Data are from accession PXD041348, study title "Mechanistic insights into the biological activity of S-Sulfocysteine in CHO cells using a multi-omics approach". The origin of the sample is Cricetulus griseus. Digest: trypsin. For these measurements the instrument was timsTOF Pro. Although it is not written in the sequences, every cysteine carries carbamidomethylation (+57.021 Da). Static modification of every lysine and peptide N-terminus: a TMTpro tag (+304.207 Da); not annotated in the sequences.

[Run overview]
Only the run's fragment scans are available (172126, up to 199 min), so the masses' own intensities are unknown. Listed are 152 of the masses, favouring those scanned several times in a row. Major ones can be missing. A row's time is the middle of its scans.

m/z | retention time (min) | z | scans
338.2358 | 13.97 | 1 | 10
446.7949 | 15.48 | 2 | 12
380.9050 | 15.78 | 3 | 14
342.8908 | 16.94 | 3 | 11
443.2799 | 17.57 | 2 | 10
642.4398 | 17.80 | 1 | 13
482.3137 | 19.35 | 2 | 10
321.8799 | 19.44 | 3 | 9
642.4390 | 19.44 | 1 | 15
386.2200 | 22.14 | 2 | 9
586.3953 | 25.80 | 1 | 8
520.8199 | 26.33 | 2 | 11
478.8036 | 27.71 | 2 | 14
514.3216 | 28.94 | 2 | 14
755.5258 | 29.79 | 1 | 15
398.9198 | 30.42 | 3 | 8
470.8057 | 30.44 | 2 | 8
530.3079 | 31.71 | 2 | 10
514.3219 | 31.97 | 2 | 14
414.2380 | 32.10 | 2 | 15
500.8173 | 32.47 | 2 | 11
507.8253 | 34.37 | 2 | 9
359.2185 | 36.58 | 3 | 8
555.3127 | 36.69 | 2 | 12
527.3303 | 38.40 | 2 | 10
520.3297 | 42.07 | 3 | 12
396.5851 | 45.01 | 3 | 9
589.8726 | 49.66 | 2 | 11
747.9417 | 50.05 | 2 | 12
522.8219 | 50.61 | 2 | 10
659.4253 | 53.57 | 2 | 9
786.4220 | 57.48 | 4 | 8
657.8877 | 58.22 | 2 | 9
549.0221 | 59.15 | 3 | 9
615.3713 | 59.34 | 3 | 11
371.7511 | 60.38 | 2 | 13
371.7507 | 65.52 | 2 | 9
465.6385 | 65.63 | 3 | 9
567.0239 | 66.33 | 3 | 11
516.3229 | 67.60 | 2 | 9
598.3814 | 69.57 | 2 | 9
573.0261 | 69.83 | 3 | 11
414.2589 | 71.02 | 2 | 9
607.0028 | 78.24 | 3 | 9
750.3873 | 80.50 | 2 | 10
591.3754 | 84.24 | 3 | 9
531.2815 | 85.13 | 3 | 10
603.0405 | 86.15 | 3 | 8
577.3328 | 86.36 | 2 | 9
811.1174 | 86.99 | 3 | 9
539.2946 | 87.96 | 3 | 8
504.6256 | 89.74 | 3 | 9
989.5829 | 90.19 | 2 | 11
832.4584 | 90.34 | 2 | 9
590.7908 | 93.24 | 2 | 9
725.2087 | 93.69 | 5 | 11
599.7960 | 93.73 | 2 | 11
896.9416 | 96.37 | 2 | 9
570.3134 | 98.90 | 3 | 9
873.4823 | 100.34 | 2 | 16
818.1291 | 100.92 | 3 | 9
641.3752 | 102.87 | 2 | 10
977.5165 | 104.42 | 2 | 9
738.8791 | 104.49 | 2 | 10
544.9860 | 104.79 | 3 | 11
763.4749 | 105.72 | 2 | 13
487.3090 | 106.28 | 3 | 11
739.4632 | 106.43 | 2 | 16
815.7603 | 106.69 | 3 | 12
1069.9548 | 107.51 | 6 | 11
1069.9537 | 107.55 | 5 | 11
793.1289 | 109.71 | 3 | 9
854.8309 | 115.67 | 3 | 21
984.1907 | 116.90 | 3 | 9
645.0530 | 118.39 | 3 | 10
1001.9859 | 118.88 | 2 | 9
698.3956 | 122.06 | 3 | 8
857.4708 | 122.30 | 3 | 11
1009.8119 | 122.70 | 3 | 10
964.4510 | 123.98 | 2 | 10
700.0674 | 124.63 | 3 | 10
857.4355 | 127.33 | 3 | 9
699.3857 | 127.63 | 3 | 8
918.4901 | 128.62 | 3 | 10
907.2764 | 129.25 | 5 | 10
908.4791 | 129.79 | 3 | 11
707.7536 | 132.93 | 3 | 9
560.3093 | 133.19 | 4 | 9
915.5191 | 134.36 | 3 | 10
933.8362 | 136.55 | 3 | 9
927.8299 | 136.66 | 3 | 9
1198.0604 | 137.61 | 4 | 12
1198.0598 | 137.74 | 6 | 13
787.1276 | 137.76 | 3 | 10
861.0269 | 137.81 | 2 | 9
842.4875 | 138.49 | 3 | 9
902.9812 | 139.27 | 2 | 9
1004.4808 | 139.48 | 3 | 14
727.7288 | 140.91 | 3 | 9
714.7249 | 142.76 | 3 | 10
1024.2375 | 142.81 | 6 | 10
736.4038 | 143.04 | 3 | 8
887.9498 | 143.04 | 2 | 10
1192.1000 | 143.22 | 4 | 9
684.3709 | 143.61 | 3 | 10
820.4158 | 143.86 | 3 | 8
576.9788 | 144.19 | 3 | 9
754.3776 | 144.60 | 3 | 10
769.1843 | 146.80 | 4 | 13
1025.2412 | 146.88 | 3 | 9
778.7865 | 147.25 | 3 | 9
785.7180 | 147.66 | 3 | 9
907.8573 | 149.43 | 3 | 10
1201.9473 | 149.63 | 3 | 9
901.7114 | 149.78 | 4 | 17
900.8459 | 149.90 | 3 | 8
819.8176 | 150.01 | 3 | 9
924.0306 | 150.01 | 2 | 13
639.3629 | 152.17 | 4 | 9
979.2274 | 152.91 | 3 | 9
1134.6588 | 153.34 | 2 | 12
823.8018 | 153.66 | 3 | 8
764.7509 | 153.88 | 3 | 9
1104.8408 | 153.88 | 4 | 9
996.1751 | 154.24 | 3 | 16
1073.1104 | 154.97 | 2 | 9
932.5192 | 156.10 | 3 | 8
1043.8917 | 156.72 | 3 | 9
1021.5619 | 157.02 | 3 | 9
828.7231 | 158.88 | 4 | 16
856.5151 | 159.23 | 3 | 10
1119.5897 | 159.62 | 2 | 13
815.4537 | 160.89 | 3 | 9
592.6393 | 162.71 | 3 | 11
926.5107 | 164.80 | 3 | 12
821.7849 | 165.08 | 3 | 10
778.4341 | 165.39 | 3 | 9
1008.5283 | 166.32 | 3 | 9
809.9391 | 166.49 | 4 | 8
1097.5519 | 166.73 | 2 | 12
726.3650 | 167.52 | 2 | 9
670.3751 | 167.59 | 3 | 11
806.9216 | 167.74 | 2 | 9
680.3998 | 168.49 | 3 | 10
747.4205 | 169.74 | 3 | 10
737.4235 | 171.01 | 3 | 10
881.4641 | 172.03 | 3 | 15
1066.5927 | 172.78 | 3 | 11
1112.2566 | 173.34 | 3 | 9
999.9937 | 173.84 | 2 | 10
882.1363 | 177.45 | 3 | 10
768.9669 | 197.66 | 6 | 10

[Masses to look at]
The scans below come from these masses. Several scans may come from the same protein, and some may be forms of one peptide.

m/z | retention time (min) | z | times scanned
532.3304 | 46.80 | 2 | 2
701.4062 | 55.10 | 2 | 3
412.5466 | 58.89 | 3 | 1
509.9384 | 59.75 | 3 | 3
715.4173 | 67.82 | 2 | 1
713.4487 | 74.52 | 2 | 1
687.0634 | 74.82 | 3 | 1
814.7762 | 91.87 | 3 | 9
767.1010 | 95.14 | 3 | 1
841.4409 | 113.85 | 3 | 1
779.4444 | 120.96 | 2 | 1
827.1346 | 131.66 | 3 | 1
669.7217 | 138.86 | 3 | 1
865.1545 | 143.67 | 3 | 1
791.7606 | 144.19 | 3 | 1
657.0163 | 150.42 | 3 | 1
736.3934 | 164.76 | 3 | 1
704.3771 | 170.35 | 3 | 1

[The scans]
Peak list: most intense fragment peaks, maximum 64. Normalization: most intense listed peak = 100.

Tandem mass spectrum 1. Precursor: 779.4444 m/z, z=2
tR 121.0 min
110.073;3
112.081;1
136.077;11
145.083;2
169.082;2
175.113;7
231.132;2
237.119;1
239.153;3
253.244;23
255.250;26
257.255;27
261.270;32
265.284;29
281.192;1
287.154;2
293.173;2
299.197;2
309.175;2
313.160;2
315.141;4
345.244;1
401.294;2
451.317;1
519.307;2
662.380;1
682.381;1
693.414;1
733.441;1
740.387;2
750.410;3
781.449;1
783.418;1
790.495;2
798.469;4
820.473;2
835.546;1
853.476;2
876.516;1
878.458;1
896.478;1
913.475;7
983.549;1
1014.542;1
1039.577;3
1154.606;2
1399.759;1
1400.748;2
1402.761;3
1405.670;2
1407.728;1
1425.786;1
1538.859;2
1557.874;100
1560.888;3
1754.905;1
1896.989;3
Proposed peptide: VDYTLSSSLLR
Chance of being right: 0.90
Interpreted peaks:
136.077 immonium Y
401.294 y_3
519.307 b_2
662.380 y_6
682.381 b_3
783.418 b_4
876.516 y_8
983.549 b_6
1039.577 y_9
1154.606 y_10
1557.874 parent
Looks chimeric with: FSNSIPQPHTGNVAAAIPSEPELK (4+), giving y_1 451.317, b_4 740.387, y_4 790.495, b_5 853.476, b_14 1754.905, b_16 1896.989

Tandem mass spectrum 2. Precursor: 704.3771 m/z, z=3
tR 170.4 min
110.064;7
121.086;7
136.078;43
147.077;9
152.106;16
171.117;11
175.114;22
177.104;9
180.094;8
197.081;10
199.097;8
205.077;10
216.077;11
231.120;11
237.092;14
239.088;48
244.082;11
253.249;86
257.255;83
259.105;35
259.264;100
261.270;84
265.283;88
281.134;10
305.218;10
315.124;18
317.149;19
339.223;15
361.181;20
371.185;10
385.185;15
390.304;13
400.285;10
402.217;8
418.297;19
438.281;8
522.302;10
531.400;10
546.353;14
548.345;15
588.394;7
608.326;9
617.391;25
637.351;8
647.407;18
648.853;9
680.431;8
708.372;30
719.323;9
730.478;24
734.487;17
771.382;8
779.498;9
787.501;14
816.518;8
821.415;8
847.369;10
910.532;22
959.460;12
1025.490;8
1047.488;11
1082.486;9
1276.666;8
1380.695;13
Proposed peptide: LQALGELENMGELFSR
Chance of being right: 0.90
Interpreted peaks:
390.304 a_1
418.297 b_1
522.302 y_4
546.353 b_2
617.391 b_3
708.372 y_6
730.478 b_4
787.501 b_5
1082.486 y_9

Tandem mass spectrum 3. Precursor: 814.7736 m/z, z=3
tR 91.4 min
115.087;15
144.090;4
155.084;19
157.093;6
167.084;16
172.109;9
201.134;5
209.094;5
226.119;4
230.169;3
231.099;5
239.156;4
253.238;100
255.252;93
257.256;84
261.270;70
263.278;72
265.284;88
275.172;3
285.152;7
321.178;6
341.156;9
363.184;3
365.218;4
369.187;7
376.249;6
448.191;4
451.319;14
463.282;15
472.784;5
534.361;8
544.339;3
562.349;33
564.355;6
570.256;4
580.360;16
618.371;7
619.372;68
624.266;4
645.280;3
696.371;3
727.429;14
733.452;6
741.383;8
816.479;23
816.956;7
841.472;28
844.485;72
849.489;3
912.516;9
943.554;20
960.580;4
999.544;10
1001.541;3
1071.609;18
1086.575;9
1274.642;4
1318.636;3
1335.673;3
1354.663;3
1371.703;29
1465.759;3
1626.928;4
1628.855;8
Proposed peptide: ASVGPQVQPSTSSANFEK
Chance of being right: 0.99
Interpreted peaks:
376.249 b_1
451.319 y_1
463.282 b_2
534.361 a_3
544.339 b_3-H2O
562.349 b_3
580.360 y_2
619.372 b_4
727.429 y_3
741.383 y_11-H2O++
841.472 y_4
844.485 b_6
912.516 y_5
943.554 b_7
999.544 y_6
1071.609 b_8
1086.575 y_7
1274.642 y_9
1354.663 y_10-NH3
1371.703 y_10

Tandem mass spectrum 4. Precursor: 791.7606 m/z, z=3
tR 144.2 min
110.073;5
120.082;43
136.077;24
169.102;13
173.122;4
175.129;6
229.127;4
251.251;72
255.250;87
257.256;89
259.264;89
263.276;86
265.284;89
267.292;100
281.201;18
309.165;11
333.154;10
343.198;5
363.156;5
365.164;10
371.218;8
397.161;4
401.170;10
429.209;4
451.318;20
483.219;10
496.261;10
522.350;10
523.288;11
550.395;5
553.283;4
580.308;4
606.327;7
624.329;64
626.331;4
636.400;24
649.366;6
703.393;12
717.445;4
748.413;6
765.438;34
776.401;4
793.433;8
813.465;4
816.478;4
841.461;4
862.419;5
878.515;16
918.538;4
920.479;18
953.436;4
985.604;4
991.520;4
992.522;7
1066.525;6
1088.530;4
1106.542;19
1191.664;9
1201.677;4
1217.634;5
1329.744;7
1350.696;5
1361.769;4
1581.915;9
Proposed peptide: SMTPAQADLEFLENAK
Chance of being right: 0.99
Interpreted peaks:
120.082 immonium F
451.318 y_1
483.219 PAQAD internal
522.350 y_2
523.288 b_2
606.327 b_3-H2O
624.329 b_3
636.400 y_3
748.413 y_4-NH3
765.438 y_4
878.515 y_5
920.479 b_6
991.520 b_7
1088.530 b_8-H2O
1106.542 b_8

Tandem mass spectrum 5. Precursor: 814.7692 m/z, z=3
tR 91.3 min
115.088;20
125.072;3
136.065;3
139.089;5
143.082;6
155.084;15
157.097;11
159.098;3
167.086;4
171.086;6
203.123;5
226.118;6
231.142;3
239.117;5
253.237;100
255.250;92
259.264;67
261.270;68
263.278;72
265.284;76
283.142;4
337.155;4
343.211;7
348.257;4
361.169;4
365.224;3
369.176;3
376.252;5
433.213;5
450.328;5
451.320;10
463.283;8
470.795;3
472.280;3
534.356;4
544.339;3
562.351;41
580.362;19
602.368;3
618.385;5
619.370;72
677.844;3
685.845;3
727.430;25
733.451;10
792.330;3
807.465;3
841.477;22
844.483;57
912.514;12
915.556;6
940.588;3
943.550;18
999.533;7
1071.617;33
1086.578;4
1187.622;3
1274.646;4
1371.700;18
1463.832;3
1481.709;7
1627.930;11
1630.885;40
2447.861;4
The same precursor as scan 3 and at about the same time. Recurring here: scan 3's y_2, y_3, y_4, y_5, y_6, y_7, y_9 and y_10.
Proposed peptide: ASVGPQVQPSTSSANFEK
Chance of being right: 0.90
Interpreted peaks:
283.142 GPQ internal
348.257 a_1
376.252 b_1
451.320 y_1
463.283 b_2
534.356 a_3
544.339 b_3-H2O
562.351 b_3
580.362 y_2
619.370 b_4
677.844 y_10-NH3++
727.430 y_3
841.477 y_4
844.483 b_6
912.514 y_5
915.556 a_7
943.550 b_7
999.533 y_6
1071.617 b_8
1086.578 y_7
1187.622 y_8
1274.646 y_9
1371.700 y_10

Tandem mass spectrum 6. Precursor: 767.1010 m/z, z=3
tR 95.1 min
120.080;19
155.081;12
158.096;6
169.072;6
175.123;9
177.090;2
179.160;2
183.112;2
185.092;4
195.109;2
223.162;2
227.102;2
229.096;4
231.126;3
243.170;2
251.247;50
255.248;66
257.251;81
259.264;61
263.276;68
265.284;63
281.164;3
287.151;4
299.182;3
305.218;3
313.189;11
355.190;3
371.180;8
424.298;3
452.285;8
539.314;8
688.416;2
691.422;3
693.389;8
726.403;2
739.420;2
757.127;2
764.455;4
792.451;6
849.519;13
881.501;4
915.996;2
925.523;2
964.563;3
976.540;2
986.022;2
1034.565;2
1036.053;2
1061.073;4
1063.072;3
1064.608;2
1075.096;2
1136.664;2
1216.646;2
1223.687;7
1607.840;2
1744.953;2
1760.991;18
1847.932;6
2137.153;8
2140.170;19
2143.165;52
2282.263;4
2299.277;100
Proposed peptide: FSPGVGQVSATDEIKR
Chance of being right: 0.90
Interpreted peaks:
120.080 immonium F
452.285 b_1
539.314 b_2
693.389 b_4
792.451 b_5
915.996 y_15-NH3++
964.563 y_5
1063.072 b_15++
1136.664 y_7
1216.646 b_10-H2O
1223.687 y_8
1760.991 y_14
2299.277 parent

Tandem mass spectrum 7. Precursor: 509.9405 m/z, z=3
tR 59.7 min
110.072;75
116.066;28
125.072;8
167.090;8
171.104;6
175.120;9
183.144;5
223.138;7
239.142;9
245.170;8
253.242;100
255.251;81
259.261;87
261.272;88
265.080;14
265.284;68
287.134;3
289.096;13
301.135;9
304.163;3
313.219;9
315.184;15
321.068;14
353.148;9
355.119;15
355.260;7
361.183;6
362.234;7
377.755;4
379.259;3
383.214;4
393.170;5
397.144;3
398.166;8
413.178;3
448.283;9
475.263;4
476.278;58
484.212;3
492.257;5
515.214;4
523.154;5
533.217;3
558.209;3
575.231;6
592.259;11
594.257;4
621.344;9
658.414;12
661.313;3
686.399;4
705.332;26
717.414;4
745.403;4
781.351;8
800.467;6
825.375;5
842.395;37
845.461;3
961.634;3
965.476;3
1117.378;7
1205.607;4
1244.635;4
Proposed peptide: GNPLHLCQER
Chance of being right: 0.99
Interpreted peaks:
110.072 immonium H
175.120 y_1
287.134 y_2-NH3
304.163 y_2
362.234 b_1
448.283 a_2
476.278 b_2
575.231 y_4-NH3
592.259 y_4
705.332 y_5
825.375 y_6-NH3
842.395 y_6

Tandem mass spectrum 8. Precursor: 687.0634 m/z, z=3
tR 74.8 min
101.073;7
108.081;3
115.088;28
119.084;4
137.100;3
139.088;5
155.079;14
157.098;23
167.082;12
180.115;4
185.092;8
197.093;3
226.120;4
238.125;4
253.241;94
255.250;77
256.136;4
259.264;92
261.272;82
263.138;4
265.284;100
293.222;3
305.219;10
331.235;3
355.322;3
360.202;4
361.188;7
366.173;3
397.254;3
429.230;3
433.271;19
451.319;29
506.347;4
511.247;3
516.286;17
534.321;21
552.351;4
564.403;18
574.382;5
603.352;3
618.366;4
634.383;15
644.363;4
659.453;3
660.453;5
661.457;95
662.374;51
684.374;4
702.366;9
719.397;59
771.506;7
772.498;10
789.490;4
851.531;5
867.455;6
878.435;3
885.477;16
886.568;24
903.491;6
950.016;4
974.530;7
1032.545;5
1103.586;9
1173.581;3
Proposed peptide: GATQGPSAGAAPQPIK
Chance of being right: 0.99
Interpreted peaks:
331.235 y_3++
433.271 b_2
451.319 y_1
534.321 b_3
564.403 y_2
634.383 a_4
644.363 b_4-H2O
661.457 y_3
662.374 b_4
702.366 b_5-NH3
719.397 b_5
771.506 y_4-H2O
772.498 y_4-NH3
885.477 b_7-H2O
886.568 y_5
903.491 b_7
974.530 b_8

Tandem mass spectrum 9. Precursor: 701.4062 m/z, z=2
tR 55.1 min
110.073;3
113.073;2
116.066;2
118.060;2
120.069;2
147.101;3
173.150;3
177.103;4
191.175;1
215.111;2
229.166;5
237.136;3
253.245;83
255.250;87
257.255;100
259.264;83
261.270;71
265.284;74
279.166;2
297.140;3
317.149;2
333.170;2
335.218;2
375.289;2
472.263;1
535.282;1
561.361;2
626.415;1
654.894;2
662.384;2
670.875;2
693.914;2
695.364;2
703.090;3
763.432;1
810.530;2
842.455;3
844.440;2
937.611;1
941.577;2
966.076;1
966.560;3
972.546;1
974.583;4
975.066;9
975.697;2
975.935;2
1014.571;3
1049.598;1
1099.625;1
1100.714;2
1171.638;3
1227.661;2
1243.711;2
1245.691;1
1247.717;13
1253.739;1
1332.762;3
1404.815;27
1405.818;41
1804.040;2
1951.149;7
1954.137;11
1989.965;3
Proposed peptide: none found

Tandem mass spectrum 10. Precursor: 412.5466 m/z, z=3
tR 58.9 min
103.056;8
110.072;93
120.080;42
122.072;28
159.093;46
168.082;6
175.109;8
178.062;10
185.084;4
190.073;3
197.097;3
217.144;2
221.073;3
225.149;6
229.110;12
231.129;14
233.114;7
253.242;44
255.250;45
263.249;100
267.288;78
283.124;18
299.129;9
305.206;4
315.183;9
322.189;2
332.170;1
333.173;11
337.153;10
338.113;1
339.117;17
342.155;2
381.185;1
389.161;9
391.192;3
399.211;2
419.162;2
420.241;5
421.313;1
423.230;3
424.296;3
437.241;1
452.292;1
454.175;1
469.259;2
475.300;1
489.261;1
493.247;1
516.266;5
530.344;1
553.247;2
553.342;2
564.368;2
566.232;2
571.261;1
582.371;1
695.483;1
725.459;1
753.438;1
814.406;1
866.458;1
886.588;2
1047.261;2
Proposed peptide: no peptide assigned

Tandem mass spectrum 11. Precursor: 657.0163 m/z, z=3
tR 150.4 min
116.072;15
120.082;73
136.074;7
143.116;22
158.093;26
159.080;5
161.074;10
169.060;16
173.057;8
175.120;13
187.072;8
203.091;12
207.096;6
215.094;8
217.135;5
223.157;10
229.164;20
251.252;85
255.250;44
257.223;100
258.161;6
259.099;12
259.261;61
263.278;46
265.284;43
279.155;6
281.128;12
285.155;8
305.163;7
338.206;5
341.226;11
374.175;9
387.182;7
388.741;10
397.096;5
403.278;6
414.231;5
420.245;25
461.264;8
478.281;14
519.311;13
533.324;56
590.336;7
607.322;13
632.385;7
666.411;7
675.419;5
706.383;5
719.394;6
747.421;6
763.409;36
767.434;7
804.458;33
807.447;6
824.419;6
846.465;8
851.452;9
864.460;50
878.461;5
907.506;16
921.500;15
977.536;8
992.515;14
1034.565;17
Proposed peptide: DIVDGMGITGVEGVFR
Chance of being right: 0.99
Interpreted peaks:
120.082 immonium F
158.093 y_1-NH3
175.120 y_1
305.163 y_2-NH3
420.245 b_1
478.281 y_4
533.324 b_2
607.322 y_5
632.385 b_3
706.383 y_6
747.421 b_4
763.409 y_7
804.458 b_5
864.460 y_8
977.536 y_9
992.515 b_7
1034.565 y_10

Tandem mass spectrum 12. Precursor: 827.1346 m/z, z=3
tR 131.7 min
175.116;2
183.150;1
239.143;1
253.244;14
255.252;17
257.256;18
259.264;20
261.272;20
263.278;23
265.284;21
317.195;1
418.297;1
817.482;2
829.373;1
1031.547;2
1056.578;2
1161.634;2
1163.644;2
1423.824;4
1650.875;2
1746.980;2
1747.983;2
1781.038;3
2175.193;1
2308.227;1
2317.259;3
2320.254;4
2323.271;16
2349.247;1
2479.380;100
Proposed peptide: ILSDEEKPLFGPLPCR
Chance of being right: 0.90
Interpreted peaks:
175.116 y_1
418.297 b_1
817.482 b_9++
1031.547 y_15++
1056.578 y_9
1423.824 b_7
1746.980 y_12
1747.983 y_12 iso1
1781.038 b_10
2479.380 parent

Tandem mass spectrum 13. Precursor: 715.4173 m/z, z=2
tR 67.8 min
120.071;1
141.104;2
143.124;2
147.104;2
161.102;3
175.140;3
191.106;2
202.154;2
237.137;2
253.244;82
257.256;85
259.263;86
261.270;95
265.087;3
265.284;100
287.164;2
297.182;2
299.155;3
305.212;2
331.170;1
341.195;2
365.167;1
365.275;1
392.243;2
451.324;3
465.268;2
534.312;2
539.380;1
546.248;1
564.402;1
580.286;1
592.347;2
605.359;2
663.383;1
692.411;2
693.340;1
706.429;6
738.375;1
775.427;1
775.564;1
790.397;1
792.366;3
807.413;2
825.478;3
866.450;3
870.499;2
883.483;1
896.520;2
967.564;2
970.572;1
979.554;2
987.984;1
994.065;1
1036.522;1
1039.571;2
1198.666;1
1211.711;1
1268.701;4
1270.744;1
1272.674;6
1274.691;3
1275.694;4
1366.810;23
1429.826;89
Proposed peptide: SAAATCLK
Chance of being right: 0.90
Interpreted peaks:
305.212 intact tag
392.243 b_1
451.324 y_1
534.312 b_3
564.402 y_2
605.359 b_4
706.429 y_3-H2O
825.478 y_4
866.450 b_6
896.520 y_5
967.564 y_6
1429.826 parent

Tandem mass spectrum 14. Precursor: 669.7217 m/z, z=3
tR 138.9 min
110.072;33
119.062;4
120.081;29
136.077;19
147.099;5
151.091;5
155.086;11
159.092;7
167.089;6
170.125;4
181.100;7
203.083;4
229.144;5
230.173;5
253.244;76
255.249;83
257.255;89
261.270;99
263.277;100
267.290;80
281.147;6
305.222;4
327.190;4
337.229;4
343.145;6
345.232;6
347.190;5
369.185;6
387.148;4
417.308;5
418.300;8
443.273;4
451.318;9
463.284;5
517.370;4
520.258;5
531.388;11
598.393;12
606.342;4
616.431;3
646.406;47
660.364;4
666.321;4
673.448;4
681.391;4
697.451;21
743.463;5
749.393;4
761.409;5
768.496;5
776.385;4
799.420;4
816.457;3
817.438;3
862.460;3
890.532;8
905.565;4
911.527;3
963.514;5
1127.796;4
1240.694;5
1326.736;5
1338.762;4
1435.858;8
Proposed peptide: LLDPFPDHAVFK
Chance of being right: 0.99
Interpreted peaks:
110.072 immonium H
120.081 immonium F
418.300 b_1
451.318 y_1
531.388 b_2
598.393 y_2
646.406 b_3
681.391 y_9++
697.451 y_3
743.463 b_4
768.496 y_4
890.532 b_5
905.565 y_5

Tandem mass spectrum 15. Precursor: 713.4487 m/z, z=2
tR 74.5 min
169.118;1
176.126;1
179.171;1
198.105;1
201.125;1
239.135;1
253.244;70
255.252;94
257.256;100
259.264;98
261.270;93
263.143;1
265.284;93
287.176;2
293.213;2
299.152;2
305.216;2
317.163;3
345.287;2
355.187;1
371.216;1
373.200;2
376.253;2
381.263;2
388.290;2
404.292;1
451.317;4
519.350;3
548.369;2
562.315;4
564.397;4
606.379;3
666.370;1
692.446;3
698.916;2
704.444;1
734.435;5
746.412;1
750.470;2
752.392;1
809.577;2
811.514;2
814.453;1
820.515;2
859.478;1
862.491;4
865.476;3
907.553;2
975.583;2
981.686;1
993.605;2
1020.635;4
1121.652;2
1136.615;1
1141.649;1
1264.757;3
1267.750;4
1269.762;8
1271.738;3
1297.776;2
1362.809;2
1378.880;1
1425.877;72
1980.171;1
Proposed peptide: TISQQIK
Chance of being right: 0.70
Runners-up: something else (confidence 0.30)
Interpreted peaks:
305.216 intact tag
451.317 y_1
519.350 b_2
564.397 y_2
606.379 b_3
704.444 parent-H2O++
734.435 b_4
820.515 y_4
862.491 b_5
907.553 y_5
975.583 b_6
1020.635 y_6

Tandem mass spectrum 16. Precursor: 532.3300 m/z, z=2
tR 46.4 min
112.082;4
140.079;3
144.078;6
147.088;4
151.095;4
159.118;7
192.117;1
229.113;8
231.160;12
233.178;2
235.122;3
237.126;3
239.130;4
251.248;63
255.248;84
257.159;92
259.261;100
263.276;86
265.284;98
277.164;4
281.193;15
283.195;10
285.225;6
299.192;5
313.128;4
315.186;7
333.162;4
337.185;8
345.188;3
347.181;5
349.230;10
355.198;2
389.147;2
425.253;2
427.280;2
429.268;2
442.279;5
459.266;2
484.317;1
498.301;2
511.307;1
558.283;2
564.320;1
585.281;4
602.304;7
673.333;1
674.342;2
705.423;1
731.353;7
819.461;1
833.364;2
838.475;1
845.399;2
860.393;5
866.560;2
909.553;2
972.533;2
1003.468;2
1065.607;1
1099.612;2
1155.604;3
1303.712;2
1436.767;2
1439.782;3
Proposed peptide: no reliable match

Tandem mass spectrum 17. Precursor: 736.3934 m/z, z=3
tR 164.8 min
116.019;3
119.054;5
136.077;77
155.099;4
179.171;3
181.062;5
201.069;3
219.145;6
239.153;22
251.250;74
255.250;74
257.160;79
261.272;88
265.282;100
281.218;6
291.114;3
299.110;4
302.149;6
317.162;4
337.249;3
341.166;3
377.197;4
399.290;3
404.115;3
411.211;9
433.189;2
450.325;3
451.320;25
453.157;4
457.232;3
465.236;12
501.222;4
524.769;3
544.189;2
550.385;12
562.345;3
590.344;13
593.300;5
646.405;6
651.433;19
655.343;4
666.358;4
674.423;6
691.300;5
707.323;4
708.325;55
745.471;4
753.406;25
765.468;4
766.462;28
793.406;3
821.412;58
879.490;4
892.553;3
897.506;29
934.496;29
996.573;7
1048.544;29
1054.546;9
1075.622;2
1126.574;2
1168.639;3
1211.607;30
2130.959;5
Proposed peptide: CQDLLNYVMDTVK
Chance of being right: 0.99
Interpreted peaks:
136.077 immonium Y
451.320 y_1
465.236 b_1
550.385 y_2
593.300 b_2
651.433 y_3
691.300 b_3-NH3
708.325 b_3
766.462 y_4
821.412 b_4
879.490 y_5-H2O
897.506 y_5
934.496 b_5
996.573 y_6
1048.544 b_6
1211.607 b_7

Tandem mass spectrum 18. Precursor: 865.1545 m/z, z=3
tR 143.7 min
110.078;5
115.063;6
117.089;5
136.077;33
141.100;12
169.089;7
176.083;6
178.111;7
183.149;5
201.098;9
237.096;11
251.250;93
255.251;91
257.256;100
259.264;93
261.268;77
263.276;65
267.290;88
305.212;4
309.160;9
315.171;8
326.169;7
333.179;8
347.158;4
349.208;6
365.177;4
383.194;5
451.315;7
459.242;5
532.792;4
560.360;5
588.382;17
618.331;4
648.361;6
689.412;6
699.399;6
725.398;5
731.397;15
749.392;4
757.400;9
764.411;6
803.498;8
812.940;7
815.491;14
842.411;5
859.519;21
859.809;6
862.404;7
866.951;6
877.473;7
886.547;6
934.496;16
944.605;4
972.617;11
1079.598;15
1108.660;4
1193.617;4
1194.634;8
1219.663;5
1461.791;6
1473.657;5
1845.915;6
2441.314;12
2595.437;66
Proposed peptide: CLGEIGPLDFSTIAVQHK
Chance of being right: 0.90
Interpreted peaks:
305.212 intact tag
451.315 y_1
588.382 y_2
699.399 y_3-NH3
725.398 y_10++
815.491 y_4
877.473 b_5
886.547 y_5
934.496 b_6

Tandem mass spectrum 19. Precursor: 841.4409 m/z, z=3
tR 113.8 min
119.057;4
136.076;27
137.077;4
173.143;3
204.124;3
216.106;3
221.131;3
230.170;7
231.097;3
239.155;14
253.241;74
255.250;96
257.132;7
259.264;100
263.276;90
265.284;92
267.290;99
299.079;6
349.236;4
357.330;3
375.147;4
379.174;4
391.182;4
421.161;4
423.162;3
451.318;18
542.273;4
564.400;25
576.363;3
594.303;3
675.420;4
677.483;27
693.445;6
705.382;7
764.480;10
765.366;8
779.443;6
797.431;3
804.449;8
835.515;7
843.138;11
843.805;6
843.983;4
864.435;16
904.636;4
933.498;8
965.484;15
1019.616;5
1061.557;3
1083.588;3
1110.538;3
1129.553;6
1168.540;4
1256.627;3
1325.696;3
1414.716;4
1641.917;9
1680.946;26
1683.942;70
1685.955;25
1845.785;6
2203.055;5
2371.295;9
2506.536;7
Proposed peptide: DSSNGVTYGADCSNILLK
Chance of being right: 0.90
Interpreted peaks:
136.076 immonium Y
451.318 y_1
564.400 y_2
594.303 b_3
677.483 y_3
765.366 b_5
864.435 b_6
965.484 b_7
1110.538 b_8-H2O
1168.540 b_9-NH3
Looks chimeric with: NATNVEQSFM[Oxidation]TM[Oxidation]AAEIK (3+), giving y_3 693.445, b_4 705.382, y_4 764.480, b_5 804.449, y_5 835.515, b_6 933.498, b_7 1061.557

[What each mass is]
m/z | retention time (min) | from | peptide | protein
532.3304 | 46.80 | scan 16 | unassigned | -
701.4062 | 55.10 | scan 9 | unassigned | -
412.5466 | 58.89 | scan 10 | unassigned | -
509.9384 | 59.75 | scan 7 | GNPLHLCQER | Ubr2
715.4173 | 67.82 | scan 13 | SAAATCLK | Serine-protein kinase ATM (A0A9J7G270)
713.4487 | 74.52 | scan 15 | TISQQIK (uncertain) | Ubr2, if the peptide is right
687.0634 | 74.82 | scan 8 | GATQGPSAGAAPQPIK | Znf830
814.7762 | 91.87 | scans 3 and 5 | ASVGPQVQPSTSSANFEK | Znf830
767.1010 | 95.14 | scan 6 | FSPGVGQVSATDEIKR | Ubr2
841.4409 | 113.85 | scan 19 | DSSNGVTYGADCSNILLK | Serine-protein kinase ATM (A0A9J7G270)
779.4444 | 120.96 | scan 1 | VDYTLSSSLLR | Commd4
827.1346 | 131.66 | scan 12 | ILSDEEKPLFGPLPCR | Ubr2
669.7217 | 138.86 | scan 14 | LLDPFPDHAVFK | Serine-protein kinase ATM (A0A9J7G270)
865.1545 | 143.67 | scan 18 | CLGEIGPLDFSTIAVQHK | Serine-protein kinase ATM (A0A9J7G270)
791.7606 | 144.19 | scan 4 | SMTPAQADLEFLENAK | Epb41
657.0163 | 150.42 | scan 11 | DIVDGMGITGVEGVFR | Serine-protein kinase ATM (A0A9J7G270)
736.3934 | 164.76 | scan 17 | CQDLLNYVMDTVK | Serine-protein kinase ATM (A0A9J7G270)
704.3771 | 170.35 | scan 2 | LQALGELENMGELFSR | Serine-protein kinase ATM (A0A9J7G270)

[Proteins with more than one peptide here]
- Scans 2, 11, 13, 14, 17, 18 and 19: 7 peptides of Serine-protein kinase ATM (LOC100754226, A0A9J7G270). These scans cover residues 117-147, 1560-1571, 1673-1690, 1730-1737, 2182-2197 and 2918-2933 of its 3061 residues.
- Scans 3, 5 and 8: 2 peptides of Zinc finger protein 830 (Znf830, A0A8C2LH16). These scans cover residues 87-102 and 118-135 of its 369 residues.
- Scans 6, 7 and 12: 3 peptides of E3 ubiquitin-protein ligase (Ubr2, A0A9J7EYS2). These scans cover residues 792-807, 1373-1388 and 1738-1747 of its 1782 residues. Scan 15 may belong here too.